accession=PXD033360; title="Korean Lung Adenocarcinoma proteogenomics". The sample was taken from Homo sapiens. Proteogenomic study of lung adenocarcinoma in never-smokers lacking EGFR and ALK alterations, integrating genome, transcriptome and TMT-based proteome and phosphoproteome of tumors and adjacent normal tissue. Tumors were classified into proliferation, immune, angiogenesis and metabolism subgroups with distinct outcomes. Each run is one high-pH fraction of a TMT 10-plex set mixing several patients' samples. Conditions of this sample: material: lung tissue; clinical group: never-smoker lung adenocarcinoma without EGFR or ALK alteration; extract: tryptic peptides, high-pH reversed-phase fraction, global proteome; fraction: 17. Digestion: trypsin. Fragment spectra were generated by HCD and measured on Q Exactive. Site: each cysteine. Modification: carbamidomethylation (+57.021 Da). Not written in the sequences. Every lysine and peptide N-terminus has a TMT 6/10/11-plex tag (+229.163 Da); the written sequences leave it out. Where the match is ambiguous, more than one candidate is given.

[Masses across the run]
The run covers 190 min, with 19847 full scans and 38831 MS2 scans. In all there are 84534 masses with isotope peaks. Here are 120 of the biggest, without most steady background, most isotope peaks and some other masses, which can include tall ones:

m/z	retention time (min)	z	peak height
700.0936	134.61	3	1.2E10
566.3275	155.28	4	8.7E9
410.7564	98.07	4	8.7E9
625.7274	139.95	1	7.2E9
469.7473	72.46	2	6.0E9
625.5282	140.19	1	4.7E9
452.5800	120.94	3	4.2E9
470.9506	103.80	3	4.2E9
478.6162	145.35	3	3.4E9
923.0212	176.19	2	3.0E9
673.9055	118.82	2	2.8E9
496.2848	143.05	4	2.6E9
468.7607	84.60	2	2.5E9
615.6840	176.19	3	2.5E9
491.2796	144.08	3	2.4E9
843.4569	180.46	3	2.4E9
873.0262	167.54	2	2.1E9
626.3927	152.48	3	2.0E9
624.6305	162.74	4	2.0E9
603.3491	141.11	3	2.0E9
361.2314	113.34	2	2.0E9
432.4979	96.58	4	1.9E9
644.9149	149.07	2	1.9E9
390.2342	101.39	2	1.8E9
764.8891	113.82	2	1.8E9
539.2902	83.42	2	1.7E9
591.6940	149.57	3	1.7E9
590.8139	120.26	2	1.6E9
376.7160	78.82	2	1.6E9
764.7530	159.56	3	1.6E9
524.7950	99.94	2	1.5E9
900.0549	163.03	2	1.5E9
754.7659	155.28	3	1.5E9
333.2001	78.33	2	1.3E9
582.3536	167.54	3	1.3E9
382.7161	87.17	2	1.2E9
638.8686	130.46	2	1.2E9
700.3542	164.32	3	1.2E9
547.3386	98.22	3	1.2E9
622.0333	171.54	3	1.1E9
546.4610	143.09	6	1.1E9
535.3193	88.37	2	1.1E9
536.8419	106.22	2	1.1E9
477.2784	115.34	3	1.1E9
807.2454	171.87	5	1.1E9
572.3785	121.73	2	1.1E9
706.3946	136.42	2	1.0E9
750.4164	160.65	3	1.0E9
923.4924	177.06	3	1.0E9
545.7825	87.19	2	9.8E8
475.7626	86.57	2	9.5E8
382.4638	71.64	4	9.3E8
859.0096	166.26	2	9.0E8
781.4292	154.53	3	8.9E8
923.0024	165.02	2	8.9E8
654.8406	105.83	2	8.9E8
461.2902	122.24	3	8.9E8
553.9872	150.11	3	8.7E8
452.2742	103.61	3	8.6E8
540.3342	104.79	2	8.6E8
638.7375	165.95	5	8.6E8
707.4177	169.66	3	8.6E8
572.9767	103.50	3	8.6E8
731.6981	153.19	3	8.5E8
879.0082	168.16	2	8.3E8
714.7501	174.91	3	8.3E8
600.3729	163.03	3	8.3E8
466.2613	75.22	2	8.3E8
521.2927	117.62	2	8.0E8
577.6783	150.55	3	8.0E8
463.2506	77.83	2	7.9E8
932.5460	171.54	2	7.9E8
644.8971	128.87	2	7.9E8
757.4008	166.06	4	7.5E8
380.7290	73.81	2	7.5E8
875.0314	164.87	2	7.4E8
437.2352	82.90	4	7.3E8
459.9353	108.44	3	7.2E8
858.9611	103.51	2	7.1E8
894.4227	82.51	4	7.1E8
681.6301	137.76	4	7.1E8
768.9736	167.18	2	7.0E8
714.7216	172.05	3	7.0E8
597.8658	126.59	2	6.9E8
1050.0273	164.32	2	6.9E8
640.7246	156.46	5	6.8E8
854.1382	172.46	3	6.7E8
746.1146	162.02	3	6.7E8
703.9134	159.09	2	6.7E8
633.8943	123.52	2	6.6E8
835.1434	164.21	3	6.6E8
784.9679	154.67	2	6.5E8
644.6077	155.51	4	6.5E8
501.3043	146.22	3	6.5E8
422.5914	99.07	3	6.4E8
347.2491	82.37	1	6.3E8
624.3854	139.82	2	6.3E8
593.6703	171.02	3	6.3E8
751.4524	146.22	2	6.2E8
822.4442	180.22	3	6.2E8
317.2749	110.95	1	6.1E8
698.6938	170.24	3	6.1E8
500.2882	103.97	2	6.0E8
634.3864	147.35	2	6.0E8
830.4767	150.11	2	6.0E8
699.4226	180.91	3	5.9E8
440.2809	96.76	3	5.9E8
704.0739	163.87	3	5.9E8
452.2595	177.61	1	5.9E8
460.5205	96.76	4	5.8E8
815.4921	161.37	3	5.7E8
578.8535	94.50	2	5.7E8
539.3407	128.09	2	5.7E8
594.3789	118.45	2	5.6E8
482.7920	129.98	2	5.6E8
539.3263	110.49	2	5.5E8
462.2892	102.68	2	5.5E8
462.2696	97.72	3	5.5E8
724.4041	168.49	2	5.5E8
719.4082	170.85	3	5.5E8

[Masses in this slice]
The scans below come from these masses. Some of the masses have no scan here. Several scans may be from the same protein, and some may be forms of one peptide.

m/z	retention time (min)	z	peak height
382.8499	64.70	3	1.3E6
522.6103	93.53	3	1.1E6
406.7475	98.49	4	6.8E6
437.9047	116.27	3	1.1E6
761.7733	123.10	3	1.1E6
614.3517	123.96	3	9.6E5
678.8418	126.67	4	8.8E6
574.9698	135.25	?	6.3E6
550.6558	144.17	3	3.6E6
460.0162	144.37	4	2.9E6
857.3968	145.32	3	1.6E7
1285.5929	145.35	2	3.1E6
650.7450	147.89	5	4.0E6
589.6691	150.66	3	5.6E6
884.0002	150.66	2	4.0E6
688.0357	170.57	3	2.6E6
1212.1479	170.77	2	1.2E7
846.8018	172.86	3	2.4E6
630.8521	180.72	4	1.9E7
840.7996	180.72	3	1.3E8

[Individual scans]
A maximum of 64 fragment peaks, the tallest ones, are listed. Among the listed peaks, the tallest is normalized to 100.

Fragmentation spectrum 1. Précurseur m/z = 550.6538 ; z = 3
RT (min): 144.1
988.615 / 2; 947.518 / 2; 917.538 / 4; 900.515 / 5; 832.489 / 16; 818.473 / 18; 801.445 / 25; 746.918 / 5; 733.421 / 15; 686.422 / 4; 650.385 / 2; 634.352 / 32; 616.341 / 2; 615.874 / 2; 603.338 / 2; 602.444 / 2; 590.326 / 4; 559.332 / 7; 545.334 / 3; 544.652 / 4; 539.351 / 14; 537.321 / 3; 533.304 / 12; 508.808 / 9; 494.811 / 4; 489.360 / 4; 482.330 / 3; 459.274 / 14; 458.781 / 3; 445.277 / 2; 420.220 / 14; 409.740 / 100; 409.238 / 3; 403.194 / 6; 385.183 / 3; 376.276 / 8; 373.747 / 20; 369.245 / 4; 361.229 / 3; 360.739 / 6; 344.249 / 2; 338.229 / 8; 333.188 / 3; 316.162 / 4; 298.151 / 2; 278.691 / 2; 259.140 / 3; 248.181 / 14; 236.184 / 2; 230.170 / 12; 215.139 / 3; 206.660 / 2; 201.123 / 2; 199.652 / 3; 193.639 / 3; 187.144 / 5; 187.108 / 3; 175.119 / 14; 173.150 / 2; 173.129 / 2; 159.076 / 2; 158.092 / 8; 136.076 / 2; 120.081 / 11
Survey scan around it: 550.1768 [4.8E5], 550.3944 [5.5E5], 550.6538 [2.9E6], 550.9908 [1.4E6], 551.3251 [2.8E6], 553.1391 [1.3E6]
Peak assignments:
y1: 175.12
y3: 333.19
y4: 420.22
y5: 533.30
y6: 634.35
y7: 733.42
y8: 832.49
y9: 947.52
b1^2: 193.64
b3^2: 278.69
b5: 818.47
b5^2: 409.74
b6: 917.54
b6^2: 459.27
b7^2: 508.81
b8^2: 559.33
b9^2: 615.87
y1-NH3: 158.09
y2-NH3: 259.14
y3-NH3: 316.16
y4-NH3: 403.19
y6-H2O: 616.34
b2-NH3: 482.33
b3-NH3: 539.35
b4-NH3: 686.42
b5-NH3: 801.45
b6-NH3: 900.52
b10-H2O^2: 650.39
precursor-H2O^3: 544.65
GT internal: 159.08
VT-CO internal: 173.13
TL-CO internal: 187.14
VT internal: 201.12
TL internal: 215.14
imm. F: 120.08
whole tag: 230.17
Proposed sequence: RIGFDVVTLSGTR
Confidence: 99%

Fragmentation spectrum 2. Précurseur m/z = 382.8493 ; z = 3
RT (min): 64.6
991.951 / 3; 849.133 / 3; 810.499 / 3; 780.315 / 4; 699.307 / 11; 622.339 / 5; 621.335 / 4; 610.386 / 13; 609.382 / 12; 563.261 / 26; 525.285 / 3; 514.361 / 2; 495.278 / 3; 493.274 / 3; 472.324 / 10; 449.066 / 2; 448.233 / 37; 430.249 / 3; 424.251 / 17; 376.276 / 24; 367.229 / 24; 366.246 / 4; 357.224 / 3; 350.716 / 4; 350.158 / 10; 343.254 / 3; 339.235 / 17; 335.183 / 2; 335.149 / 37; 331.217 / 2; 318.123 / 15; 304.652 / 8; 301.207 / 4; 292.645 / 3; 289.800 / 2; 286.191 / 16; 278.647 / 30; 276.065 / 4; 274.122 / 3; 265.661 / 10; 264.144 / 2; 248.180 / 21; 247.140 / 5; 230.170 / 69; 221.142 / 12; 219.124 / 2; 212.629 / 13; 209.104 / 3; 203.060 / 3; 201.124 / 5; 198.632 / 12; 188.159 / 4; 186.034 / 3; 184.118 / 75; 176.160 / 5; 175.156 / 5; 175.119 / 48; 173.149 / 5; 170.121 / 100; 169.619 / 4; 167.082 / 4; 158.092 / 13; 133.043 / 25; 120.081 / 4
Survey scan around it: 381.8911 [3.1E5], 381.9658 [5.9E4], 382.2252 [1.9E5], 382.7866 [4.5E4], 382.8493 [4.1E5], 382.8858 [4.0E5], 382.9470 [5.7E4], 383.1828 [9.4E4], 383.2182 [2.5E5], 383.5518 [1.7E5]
Peak assignments:
y1: 175.12
y2: 335.15
y3: 448.23
y4: 563.26
y6: 780.32
b1: 367.23
b1^2: 184.12
b2: 424.25
b2^2: 212.63
b3^2: 292.65
b4: 699.31
b4^2: 350.16
y1-NH3: 158.09
y2-NH3: 318.12
a1: 339.24
IC internal: 274.12
CD internal: 276.07
imm. C(cam): 133.04
whole tag: 230.17
Proposed sequence: HGCDICR
Confidence: 99%

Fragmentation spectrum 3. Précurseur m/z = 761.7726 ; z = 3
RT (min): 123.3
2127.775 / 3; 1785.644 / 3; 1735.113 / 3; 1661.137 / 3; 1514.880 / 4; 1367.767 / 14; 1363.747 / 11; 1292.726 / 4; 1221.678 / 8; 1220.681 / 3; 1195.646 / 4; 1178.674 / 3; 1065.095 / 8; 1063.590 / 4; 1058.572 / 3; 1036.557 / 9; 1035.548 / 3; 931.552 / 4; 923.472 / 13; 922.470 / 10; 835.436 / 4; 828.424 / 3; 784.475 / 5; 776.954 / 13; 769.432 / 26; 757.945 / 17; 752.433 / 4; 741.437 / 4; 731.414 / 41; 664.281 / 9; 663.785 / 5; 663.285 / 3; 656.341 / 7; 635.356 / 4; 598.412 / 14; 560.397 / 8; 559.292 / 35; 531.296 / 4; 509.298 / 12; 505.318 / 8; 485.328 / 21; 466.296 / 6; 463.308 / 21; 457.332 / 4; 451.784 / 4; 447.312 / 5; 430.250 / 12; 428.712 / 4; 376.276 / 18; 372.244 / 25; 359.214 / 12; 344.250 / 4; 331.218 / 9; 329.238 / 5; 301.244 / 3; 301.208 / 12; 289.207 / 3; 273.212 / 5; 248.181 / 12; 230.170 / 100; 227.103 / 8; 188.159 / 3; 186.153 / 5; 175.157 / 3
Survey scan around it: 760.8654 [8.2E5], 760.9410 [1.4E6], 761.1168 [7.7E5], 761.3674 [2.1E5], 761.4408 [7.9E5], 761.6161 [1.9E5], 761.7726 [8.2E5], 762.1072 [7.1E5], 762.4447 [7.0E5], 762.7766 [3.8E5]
Peak assignments:
y1: 376.28
y2: 505.32
y4: 731.41
y9: 1514.88
y9^2: 757.95
b1: 359.21
b2: 430.25
b3: 559.29
b4: 656.34
b5: 769.43
b9: 1195.65
b10^2: 776.95
a1: 331.22
a3: 531.30
a5: 741.44
PETVK internal: 784.48
whole tag: 230.17
Proposed sequence: EAEPIPETVKPEEK
Confidence: 99%
Probable second peptide in the scan: AAIISAEGDSK (2+), giving b2 372.24, y2 463.31, b3 485.33, b4 598.41, y4 635.36, y6 835.44, y7 922.47, y8 1035.55

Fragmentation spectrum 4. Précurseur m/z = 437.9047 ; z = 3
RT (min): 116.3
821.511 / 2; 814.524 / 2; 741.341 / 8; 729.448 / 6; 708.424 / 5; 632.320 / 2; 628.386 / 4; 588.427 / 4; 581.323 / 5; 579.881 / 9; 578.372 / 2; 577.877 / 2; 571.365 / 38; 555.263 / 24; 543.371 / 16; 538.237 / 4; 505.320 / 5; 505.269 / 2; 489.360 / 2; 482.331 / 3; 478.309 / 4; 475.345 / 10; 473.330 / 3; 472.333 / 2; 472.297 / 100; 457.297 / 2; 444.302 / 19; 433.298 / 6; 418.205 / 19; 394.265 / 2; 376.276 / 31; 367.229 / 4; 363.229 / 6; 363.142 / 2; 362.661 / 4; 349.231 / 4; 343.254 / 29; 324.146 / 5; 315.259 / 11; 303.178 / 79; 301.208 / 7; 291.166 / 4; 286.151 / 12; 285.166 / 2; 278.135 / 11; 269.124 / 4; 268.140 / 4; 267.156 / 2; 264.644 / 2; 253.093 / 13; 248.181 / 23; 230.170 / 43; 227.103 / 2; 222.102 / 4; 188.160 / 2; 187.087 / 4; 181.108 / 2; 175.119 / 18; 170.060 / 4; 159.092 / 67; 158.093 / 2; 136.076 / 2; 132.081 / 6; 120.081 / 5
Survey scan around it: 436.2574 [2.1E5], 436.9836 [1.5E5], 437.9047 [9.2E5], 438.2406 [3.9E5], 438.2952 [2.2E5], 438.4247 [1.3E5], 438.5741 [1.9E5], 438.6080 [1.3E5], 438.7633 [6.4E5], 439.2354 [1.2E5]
Peak assignments:
y1: 175.12
y2: 303.18
y3: 418.21
y4: 555.26
y4^2: 278.14
y5: 741.34
b1: 343.25
b2: 472.30
b3: 571.37
b6^2: 505.27
y1-NH3: 158.09
y2-H2O: 285.17
y2-NH3: 286.15
y4-NH3: 538.24
y5-NH3^2: 362.66
a1: 315.26
a2: 444.30
a3: 543.37
HD internal: 253.09
WH internal: 324.15
imm. W: 159.09
whole tag: 230.17
Proposed sequence: LEVWHDQR
Confidence: 99%

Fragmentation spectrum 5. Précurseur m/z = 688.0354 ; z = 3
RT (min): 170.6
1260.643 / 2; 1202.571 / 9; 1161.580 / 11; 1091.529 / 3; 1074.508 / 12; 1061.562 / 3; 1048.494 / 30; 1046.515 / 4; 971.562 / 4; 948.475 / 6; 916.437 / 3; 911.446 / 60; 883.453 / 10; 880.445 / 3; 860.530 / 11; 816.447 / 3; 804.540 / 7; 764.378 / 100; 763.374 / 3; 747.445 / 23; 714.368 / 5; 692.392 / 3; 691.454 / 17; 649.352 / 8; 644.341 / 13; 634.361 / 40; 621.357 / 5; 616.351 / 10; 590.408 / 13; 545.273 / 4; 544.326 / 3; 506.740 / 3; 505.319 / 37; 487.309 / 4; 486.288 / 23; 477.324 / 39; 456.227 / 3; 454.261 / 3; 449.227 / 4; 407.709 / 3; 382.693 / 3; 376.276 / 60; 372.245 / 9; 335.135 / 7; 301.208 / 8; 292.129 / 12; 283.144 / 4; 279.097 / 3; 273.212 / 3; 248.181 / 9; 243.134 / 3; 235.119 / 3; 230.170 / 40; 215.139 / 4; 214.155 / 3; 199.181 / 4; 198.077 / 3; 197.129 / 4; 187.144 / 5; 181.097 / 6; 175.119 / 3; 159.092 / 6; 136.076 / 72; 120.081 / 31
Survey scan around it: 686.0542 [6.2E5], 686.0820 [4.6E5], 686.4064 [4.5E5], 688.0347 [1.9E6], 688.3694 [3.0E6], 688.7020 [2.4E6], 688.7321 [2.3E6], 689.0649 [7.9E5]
Peak assignments:
y1: 376.28
y2: 505.32
y3: 634.36
y4: 747.45
y5: 860.53
b1: 301.21
b2: 372.25
b3: 486.29
b4: 649.35
b5: 764.38
b6: 911.45
b7: 1074.51
b8: 1202.57
y2-H2O: 487.31
y3-H2O: 616.35
y6-NH3: 971.56
a1: 273.21
a4: 621.36
a6: 883.45
a7: 1046.52
LE-CO internal: 215.14
LE internal: 243.13
YD internal: 279.10
YQ internal: 292.13
imm. F: 120.08
imm. Y: 136.08
whole tag: 230.17
Proposed sequence: AANYDFYQLLEEK
Confidence: 99%

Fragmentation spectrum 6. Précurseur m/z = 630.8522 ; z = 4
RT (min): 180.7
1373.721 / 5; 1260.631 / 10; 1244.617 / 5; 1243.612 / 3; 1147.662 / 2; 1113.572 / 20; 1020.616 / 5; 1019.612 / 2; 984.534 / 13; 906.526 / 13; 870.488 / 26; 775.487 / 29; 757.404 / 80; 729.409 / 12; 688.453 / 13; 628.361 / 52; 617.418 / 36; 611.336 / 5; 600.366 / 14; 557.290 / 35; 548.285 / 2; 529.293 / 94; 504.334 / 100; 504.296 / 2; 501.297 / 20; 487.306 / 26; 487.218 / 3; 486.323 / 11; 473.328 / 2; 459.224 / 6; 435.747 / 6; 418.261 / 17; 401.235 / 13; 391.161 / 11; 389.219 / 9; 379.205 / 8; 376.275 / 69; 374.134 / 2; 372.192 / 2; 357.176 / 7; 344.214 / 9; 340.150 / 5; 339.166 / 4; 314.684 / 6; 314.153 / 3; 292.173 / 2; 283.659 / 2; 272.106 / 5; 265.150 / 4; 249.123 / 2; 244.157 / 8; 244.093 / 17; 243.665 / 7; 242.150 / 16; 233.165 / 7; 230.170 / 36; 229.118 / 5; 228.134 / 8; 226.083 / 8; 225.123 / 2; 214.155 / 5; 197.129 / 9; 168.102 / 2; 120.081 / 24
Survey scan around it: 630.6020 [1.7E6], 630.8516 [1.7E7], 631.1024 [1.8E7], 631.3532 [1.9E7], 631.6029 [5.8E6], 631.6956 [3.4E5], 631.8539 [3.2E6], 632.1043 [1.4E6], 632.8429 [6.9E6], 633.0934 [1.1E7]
Peak assignments:
y1: 376.28
y2: 504.33
y3: 617.42
y4: 688.45
y5: 775.49
y6: 906.53
y7: 1019.61
y8: 1147.66
b1: 344.21
b2: 401.24
b3: 529.29
b4: 628.36
b5: 757.40
b6: 870.49
b7: 984.53
b8: 1113.57
b9: 1260.63
b10: 1373.72
y2-H2O: 486.32
y2-NH3: 487.31
y2-NH3^2: 244.16
b4-NH3: 611.34
b9-NH3: 1243.61
a3: 501.30
a4: 600.37
a5: 729.41
LQ-CO internal: 214.16
NE-H2O internal: 226.08
QV internal: 228.13
VE internal: 229.12
LQ internal: 242.15
NE internal: 244.09
QVE-H2O internal: 339.17
QVE internal: 357.18
FLQ internal: 389.22
NEF internal: 391.16
imm. F: 120.08
whole tag: 230.17
Proposed sequence: NGQVELNEFLQLMSAIQK
Confidence: 99%

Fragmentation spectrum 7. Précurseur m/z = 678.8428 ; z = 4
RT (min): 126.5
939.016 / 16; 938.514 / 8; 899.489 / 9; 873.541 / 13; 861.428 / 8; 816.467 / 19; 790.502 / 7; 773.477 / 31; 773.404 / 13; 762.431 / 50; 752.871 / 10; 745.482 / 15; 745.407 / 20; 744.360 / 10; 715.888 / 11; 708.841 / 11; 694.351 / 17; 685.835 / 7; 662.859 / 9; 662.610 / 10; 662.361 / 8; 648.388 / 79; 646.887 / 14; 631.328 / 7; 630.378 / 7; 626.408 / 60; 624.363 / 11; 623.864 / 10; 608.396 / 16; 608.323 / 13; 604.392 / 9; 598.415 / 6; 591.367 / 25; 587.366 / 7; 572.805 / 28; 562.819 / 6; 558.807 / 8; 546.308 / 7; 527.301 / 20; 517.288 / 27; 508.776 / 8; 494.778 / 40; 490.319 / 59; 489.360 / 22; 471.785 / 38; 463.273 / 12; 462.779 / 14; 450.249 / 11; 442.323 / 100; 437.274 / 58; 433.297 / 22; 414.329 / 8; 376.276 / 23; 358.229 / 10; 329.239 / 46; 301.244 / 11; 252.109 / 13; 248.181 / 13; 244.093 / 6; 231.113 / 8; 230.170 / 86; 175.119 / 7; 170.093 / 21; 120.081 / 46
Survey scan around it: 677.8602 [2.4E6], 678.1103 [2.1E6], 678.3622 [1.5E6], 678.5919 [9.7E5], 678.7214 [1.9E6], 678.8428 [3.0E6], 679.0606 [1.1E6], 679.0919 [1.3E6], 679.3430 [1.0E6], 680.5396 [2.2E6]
Peak assignments:
y1: 376.28
y2: 433.30
y3: 490.32
y4: 591.37
y5: 648.39
y6: 762.43
y7: 899.49
y7^2: 450.25
y10^2: 631.33
y13^2: 752.87
b1: 329.24
b2: 442.32
b4: 626.41
b5: 773.48
y5-H2O: 630.38
y6-NH3: 745.41
y12-NH3^2: 708.84
y13-NH3^2: 744.36
b4-H2O: 608.40
a1: 301.24
a2: 414.33
a4: 598.42
a5: 745.48
AGD internal: 244.09
NH internal: 252.11
imm. F: 120.08
whole tag: 230.17
Proposed sequence: VIPSFM(ox)CQAGDFTNHNGTGGK
Confidence: 90%

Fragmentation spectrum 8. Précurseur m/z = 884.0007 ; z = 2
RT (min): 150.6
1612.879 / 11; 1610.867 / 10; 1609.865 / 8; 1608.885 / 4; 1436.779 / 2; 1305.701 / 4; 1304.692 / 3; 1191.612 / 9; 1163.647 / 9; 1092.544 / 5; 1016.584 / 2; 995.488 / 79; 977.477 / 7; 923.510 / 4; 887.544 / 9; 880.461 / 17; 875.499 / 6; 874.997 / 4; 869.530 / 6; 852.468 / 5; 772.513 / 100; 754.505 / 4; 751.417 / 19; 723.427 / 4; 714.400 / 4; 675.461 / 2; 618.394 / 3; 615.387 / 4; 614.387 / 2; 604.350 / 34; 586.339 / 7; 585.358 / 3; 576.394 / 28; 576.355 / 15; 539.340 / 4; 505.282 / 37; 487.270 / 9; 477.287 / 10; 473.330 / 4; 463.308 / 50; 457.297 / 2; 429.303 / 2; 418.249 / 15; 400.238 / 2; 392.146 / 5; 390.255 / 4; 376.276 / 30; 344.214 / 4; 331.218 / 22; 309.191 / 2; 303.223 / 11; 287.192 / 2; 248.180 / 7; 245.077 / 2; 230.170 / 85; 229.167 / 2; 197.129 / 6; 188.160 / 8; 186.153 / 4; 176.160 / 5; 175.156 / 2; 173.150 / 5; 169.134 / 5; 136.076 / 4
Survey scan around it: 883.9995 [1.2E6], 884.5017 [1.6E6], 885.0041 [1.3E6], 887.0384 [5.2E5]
Peak assignments:
y1: 376.28
y2: 463.31
y3: 576.39
y4: 675.46
y5: 772.51
y6: 887.54
y7: 1016.58
y8: 1163.65
y11: 1436.78
b1: 331.22
b2: 418.25
b3: 505.28
b4: 604.35
b5: 751.42
b6: 880.46
b7: 995.49
b8: 1092.54
b9: 1191.61
b10: 1304.69
y5-H2O: 754.51
y6-H2O: 869.53
b2-H2O: 400.24
b3-H2O: 487.27
b4-H2O: 586.34
b7-H2O: 977.48
a1: 303.22
a2: 390.26
a3: 477.29
a4: 576.36
a5: 723.43
a6: 852.47
precursor-H2O^2: 875.00
PV-CO internal: 169.13
PV internal: 197.13
ED internal: 245.08
FED internal: 392.15
whole tag: 230.17
precursor-H2O^2 isotope: 875.50
b10 isotope: 1305.70
Proposed sequence: TSSVFEDPVISK
Confidence: 99%

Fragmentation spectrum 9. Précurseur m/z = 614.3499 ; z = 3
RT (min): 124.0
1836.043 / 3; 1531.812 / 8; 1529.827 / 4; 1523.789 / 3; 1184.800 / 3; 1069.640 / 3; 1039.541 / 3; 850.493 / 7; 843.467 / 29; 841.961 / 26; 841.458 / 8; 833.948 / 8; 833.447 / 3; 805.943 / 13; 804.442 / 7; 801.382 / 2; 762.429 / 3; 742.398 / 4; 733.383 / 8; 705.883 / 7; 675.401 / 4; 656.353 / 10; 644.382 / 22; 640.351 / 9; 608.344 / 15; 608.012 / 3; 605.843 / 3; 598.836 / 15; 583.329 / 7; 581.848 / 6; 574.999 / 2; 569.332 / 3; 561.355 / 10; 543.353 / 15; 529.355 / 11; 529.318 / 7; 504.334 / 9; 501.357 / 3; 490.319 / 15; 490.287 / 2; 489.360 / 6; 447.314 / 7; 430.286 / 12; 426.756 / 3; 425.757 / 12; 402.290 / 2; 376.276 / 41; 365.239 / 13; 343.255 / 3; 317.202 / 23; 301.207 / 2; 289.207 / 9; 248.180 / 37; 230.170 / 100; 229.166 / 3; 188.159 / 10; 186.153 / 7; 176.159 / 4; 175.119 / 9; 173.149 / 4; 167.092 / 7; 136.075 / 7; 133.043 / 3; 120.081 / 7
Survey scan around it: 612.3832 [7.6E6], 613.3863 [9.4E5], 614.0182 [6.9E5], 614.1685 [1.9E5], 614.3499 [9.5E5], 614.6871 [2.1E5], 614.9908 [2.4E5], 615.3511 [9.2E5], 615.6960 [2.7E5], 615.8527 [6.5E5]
Peak assignments: none made
Proposed sequence: no confident match

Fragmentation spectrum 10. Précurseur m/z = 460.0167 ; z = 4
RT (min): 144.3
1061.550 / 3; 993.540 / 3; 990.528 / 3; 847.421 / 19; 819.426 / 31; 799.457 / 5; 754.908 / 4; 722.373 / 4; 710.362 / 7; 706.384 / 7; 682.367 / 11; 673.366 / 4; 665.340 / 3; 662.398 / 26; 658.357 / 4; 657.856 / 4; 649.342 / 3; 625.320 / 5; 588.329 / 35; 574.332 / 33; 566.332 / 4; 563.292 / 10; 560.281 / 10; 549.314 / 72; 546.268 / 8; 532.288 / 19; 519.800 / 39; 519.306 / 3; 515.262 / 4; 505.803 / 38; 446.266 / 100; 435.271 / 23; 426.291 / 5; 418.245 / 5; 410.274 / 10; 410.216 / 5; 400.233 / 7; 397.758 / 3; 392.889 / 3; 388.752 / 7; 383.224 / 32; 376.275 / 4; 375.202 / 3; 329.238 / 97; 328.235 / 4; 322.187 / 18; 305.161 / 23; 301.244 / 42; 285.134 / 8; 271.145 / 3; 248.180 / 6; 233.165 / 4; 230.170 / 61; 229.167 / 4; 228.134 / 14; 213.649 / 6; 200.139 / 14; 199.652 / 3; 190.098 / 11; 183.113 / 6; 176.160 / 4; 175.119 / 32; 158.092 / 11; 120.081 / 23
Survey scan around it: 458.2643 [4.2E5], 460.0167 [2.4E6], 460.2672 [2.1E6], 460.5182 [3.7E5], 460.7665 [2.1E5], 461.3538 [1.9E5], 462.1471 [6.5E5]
Peak assignments:
y1: 175.12
y2: 322.19
y3: 435.27
y4: 549.31
y5: 662.40
y6: 799.46
y6^2: 400.23
y8: 1061.55
y10^2: 657.86
y11^2: 706.38
y12^2: 754.91
b1: 329.24
b2: 426.29
b5^2: 388.75
b6^2: 446.27
b7^2: 519.80
b8^2: 588.33
y1-NH3: 158.09
y2-NH3: 305.16
y3-NH3: 418.25
y4-NH3: 532.29
y10-NH3^2: 649.34
a1: 301.24
IN-CO internal: 200.14
IN internal: 228.13
FH internal: 285.13
NLF internal: 375.20
PPPRD internal: 563.29
PPPRDF internal: 710.36
imm. F: 120.08
whole tag: 230.17
y10^2 isotope: 658.36
Proposed sequence: VPPPRDFHINLFR
Confidence: 99%

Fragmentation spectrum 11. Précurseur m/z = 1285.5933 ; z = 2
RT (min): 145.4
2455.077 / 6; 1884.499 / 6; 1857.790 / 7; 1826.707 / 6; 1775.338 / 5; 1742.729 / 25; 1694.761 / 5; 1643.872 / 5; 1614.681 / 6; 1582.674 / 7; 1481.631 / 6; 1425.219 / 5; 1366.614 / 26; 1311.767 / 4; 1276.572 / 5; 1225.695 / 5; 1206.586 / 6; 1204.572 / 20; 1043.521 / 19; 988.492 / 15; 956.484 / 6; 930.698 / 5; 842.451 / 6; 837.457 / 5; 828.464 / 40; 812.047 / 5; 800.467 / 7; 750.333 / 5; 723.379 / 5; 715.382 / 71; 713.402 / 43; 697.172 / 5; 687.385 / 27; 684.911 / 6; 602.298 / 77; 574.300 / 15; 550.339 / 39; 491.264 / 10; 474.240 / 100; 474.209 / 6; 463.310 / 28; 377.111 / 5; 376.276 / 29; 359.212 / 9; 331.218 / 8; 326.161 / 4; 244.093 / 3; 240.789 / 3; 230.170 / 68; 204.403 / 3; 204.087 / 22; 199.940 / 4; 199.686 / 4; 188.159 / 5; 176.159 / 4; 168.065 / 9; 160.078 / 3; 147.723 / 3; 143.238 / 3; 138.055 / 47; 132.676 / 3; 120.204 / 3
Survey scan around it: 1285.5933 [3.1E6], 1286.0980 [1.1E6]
Peak assignments:
y1: 376.28
y2: 463.31
y3: 550.34
y4: 713.40
y5: 842.45
y6: 956.48
y7: 1043.52
y8: 1206.59
y9: 1366.61
y10: 1481.63
y11: 1582.67
y12: 1742.73
b1: 359.21
b2: 474.24
b3: 602.30
b4: 715.38
b5: 828.46
b6: 988.49
b8: 1204.57
b11: 1614.68
b13: 1857.79
a1: 331.22
a3: 574.30
a4: 687.39
a5: 800.47
precursor-H2O^2: 1276.57
DQ internal: 244.09
CTD internal: 377.11
whole tag: 230.17
Proposed sequence: EDQLLCTDCYSNEYSSK
Confidence: 99%

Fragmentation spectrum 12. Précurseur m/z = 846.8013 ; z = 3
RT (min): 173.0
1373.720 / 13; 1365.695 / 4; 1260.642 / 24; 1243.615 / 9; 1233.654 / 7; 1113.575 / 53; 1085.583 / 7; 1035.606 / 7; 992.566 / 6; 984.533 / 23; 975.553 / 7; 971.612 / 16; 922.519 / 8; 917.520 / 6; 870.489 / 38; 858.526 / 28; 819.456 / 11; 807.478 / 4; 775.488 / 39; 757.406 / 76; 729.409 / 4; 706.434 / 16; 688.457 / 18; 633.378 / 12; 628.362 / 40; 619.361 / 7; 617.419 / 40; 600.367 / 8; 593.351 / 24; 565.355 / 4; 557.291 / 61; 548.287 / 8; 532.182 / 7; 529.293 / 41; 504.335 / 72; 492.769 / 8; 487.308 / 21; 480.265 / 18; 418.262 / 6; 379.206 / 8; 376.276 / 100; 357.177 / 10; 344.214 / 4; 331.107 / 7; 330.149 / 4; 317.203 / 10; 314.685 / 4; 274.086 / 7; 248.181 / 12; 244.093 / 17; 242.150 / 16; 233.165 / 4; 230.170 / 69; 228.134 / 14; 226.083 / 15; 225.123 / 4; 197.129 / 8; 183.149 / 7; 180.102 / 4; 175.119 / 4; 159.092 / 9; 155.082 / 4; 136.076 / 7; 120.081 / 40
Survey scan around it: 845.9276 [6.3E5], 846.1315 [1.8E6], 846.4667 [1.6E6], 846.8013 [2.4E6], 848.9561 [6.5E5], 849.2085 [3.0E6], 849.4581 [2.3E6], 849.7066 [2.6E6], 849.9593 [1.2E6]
Peak assignments:
y1: 376.28
y2: 504.34
y3: 617.42
y4: 688.46
y5: 775.49
y6: 922.52
y7: 1035.61
b1: 344.21
b3: 529.29
b4: 628.36
b5: 757.41
b6: 870.49
b7: 984.53
b8: 1113.58
b9: 1260.64
b10: 1373.72
y2-NH3: 487.31
y6-CH4SO: 858.53
y7-CH4SO: 971.61
b9-NH3: 1243.62
a4: 600.37
a5: 729.41
a8: 1085.58
NE-H2O internal: 226.08
QV internal: 228.13
LQ internal: 242.15
NE internal: 244.09
QVE internal: 357.18
imm. F: 120.08
whole tag: 230.17
Proposed sequence: NGQVELNEFLQLM(ox)SAIQK isolated at M+2
Confidence: 99%

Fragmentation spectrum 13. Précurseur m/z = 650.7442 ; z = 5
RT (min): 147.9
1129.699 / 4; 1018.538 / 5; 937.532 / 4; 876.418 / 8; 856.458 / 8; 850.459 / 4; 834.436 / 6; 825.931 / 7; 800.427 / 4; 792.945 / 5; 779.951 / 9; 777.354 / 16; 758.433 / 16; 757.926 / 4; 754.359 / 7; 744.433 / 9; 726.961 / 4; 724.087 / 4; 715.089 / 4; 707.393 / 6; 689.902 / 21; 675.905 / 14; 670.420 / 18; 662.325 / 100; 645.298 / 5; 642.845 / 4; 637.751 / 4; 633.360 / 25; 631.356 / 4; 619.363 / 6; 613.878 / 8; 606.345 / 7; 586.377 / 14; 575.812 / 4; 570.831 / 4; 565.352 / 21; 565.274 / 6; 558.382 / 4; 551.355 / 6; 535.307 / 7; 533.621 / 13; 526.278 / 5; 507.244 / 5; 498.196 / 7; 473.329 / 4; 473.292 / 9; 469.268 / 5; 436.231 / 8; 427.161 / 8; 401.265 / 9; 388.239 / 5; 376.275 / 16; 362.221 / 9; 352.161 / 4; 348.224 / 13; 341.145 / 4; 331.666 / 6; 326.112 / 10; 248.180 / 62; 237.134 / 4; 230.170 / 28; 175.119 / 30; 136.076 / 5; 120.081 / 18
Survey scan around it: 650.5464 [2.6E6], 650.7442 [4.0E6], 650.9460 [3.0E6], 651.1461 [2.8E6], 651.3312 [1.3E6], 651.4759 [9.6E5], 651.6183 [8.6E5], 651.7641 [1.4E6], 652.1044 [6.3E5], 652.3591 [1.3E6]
Peak assignments: none made
Proposed sequence: unassigned

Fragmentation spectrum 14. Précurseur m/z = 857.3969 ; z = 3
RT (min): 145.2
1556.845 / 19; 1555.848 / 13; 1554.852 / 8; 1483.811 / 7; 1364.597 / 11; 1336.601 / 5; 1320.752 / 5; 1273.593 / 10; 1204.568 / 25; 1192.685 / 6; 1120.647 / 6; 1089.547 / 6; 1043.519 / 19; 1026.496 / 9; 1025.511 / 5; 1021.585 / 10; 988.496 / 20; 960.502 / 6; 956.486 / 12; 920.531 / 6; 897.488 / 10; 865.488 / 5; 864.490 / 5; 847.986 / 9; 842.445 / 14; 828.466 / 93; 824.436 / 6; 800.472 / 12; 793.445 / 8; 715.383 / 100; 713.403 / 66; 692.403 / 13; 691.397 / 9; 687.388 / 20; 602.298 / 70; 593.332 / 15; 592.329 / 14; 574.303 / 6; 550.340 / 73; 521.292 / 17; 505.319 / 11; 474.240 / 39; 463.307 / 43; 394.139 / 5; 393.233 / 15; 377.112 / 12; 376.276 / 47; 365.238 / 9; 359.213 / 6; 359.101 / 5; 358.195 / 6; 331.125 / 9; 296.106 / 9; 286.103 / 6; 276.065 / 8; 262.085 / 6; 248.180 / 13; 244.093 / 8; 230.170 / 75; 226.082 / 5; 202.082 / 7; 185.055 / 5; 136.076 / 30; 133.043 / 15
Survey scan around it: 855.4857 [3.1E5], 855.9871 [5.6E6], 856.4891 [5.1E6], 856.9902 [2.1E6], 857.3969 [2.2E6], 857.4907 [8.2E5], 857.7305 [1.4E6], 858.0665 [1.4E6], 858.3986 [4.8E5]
Same neutral mass as scan 11, at another charge and at about the same time. The peaks in common include that scan's b8, y1, y2, y3, y4, y5, y6 and y7.
Peak assignments:
y1: 376.28
y2: 463.31
y3: 550.34
y4: 713.40
y5: 842.45
y6: 956.49
y7: 1043.52
b1: 359.21
b2: 474.24
b3: 602.30
b4: 715.38
b5: 828.47
b6: 988.50
b7: 1089.55
b8: 1204.57
b9: 1364.60
y5-H2O: 824.44
y7-H2O: 1025.51
y7-NH3: 1026.50
a3: 574.30
a4: 687.39
a5: 800.47
a6: 960.50
a9: 1336.60
SN internal: 202.08
DQ internal: 244.09
CT internal: 262.09
DC internal: 276.07
SNE internal: 331.13
CTD-H2O internal: 359.10
CTD internal: 377.11
imm. C(cam): 133.04
imm. Y: 136.08
whole tag: 230.17
Proposed sequence: EDQLLCTDCYSNEYSSK
Confidence: 99%

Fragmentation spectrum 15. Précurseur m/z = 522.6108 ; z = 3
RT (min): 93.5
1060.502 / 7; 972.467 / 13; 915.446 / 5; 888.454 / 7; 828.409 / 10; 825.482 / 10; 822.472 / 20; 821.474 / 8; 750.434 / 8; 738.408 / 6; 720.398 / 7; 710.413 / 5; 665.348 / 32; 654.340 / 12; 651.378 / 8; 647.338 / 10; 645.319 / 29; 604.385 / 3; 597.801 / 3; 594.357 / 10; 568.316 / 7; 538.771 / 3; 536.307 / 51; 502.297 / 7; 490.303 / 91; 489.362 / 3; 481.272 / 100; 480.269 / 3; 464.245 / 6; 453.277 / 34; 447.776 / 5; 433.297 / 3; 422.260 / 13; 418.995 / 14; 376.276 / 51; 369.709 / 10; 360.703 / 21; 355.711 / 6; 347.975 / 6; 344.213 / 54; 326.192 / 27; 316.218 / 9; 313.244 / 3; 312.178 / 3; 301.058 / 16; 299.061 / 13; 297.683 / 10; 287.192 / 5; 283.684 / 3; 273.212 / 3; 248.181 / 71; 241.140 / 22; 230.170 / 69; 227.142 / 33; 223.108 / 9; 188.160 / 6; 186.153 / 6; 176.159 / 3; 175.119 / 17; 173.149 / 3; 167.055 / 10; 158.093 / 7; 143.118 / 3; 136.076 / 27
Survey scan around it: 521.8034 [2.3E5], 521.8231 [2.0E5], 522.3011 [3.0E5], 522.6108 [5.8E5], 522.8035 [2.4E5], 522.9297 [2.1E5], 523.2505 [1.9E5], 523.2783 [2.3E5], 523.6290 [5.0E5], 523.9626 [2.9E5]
Peak assignments:
y1: 376.28
y2: 536.31
y3: 665.35
y4: 828.41
y5: 915.45
y6: 972.47
b1: 344.21
b2: 481.27
b2^2: 241.14
b3: 594.36
b3^2: 297.68
b4: 651.38
b4^2: 326.19
b5: 738.41
b5^2: 369.71
y3-H2O: 647.34
b2-NH3: 464.25
b5-H2O: 720.40
b5-H2O^2: 360.70
a1: 316.22
a2: 453.28
a5: 710.41
imm. Y: 136.08
whole tag: 230.17
Proposed sequence: NHLGSYECK
Confidence: 99%

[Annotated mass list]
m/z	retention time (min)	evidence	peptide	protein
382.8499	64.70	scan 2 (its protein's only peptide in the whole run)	HGCDICR	CRIM1 (rests on one peptide)
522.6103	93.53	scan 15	NHLGSYECK	SF3A2
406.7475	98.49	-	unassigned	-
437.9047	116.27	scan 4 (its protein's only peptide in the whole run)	LEVWHDQR	SSC5D (rests on one peptide)
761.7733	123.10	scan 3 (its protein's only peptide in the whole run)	EAEPIPETVKPEEK	MED6 (rests on one peptide)
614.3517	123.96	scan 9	unassigned	-
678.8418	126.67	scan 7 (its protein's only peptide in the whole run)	VIPSFM(ox)CQAGDFTNHNGTGGK	PPIF (rests on one peptide)
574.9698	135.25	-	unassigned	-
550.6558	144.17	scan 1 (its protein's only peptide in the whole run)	RIGFDVVTLSGTR	NTPCR (rests on one peptide)
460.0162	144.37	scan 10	VPPPRDFHINLFR	C2
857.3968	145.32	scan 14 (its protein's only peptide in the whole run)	EDQLLCTDCYSNEYSSK	FHL2 (rests on one peptide)
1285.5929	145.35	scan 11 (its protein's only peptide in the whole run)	EDQLLCTDCYSNEYSSK	FHL2 (rests on one peptide)
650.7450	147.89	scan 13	unassigned	-
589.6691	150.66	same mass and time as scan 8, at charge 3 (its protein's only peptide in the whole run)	TSSVFEDPVISK	MRPS7 (rests on one peptide)
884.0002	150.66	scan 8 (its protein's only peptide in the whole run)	TSSVFEDPVISK	MRPS7 (rests on one peptide)
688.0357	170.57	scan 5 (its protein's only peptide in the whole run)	AANYDFYQLLEEK	SMG8 (rests on one peptide)
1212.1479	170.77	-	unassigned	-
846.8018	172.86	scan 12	NGQVELNEFLQLM(ox)SAIQK isolated at M+2	GPD2
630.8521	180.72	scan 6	NGQVELNEFLQLMSAIQK	GPD2
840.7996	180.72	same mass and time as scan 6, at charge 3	NGQVELNEFLQLMSAIQK	GPD2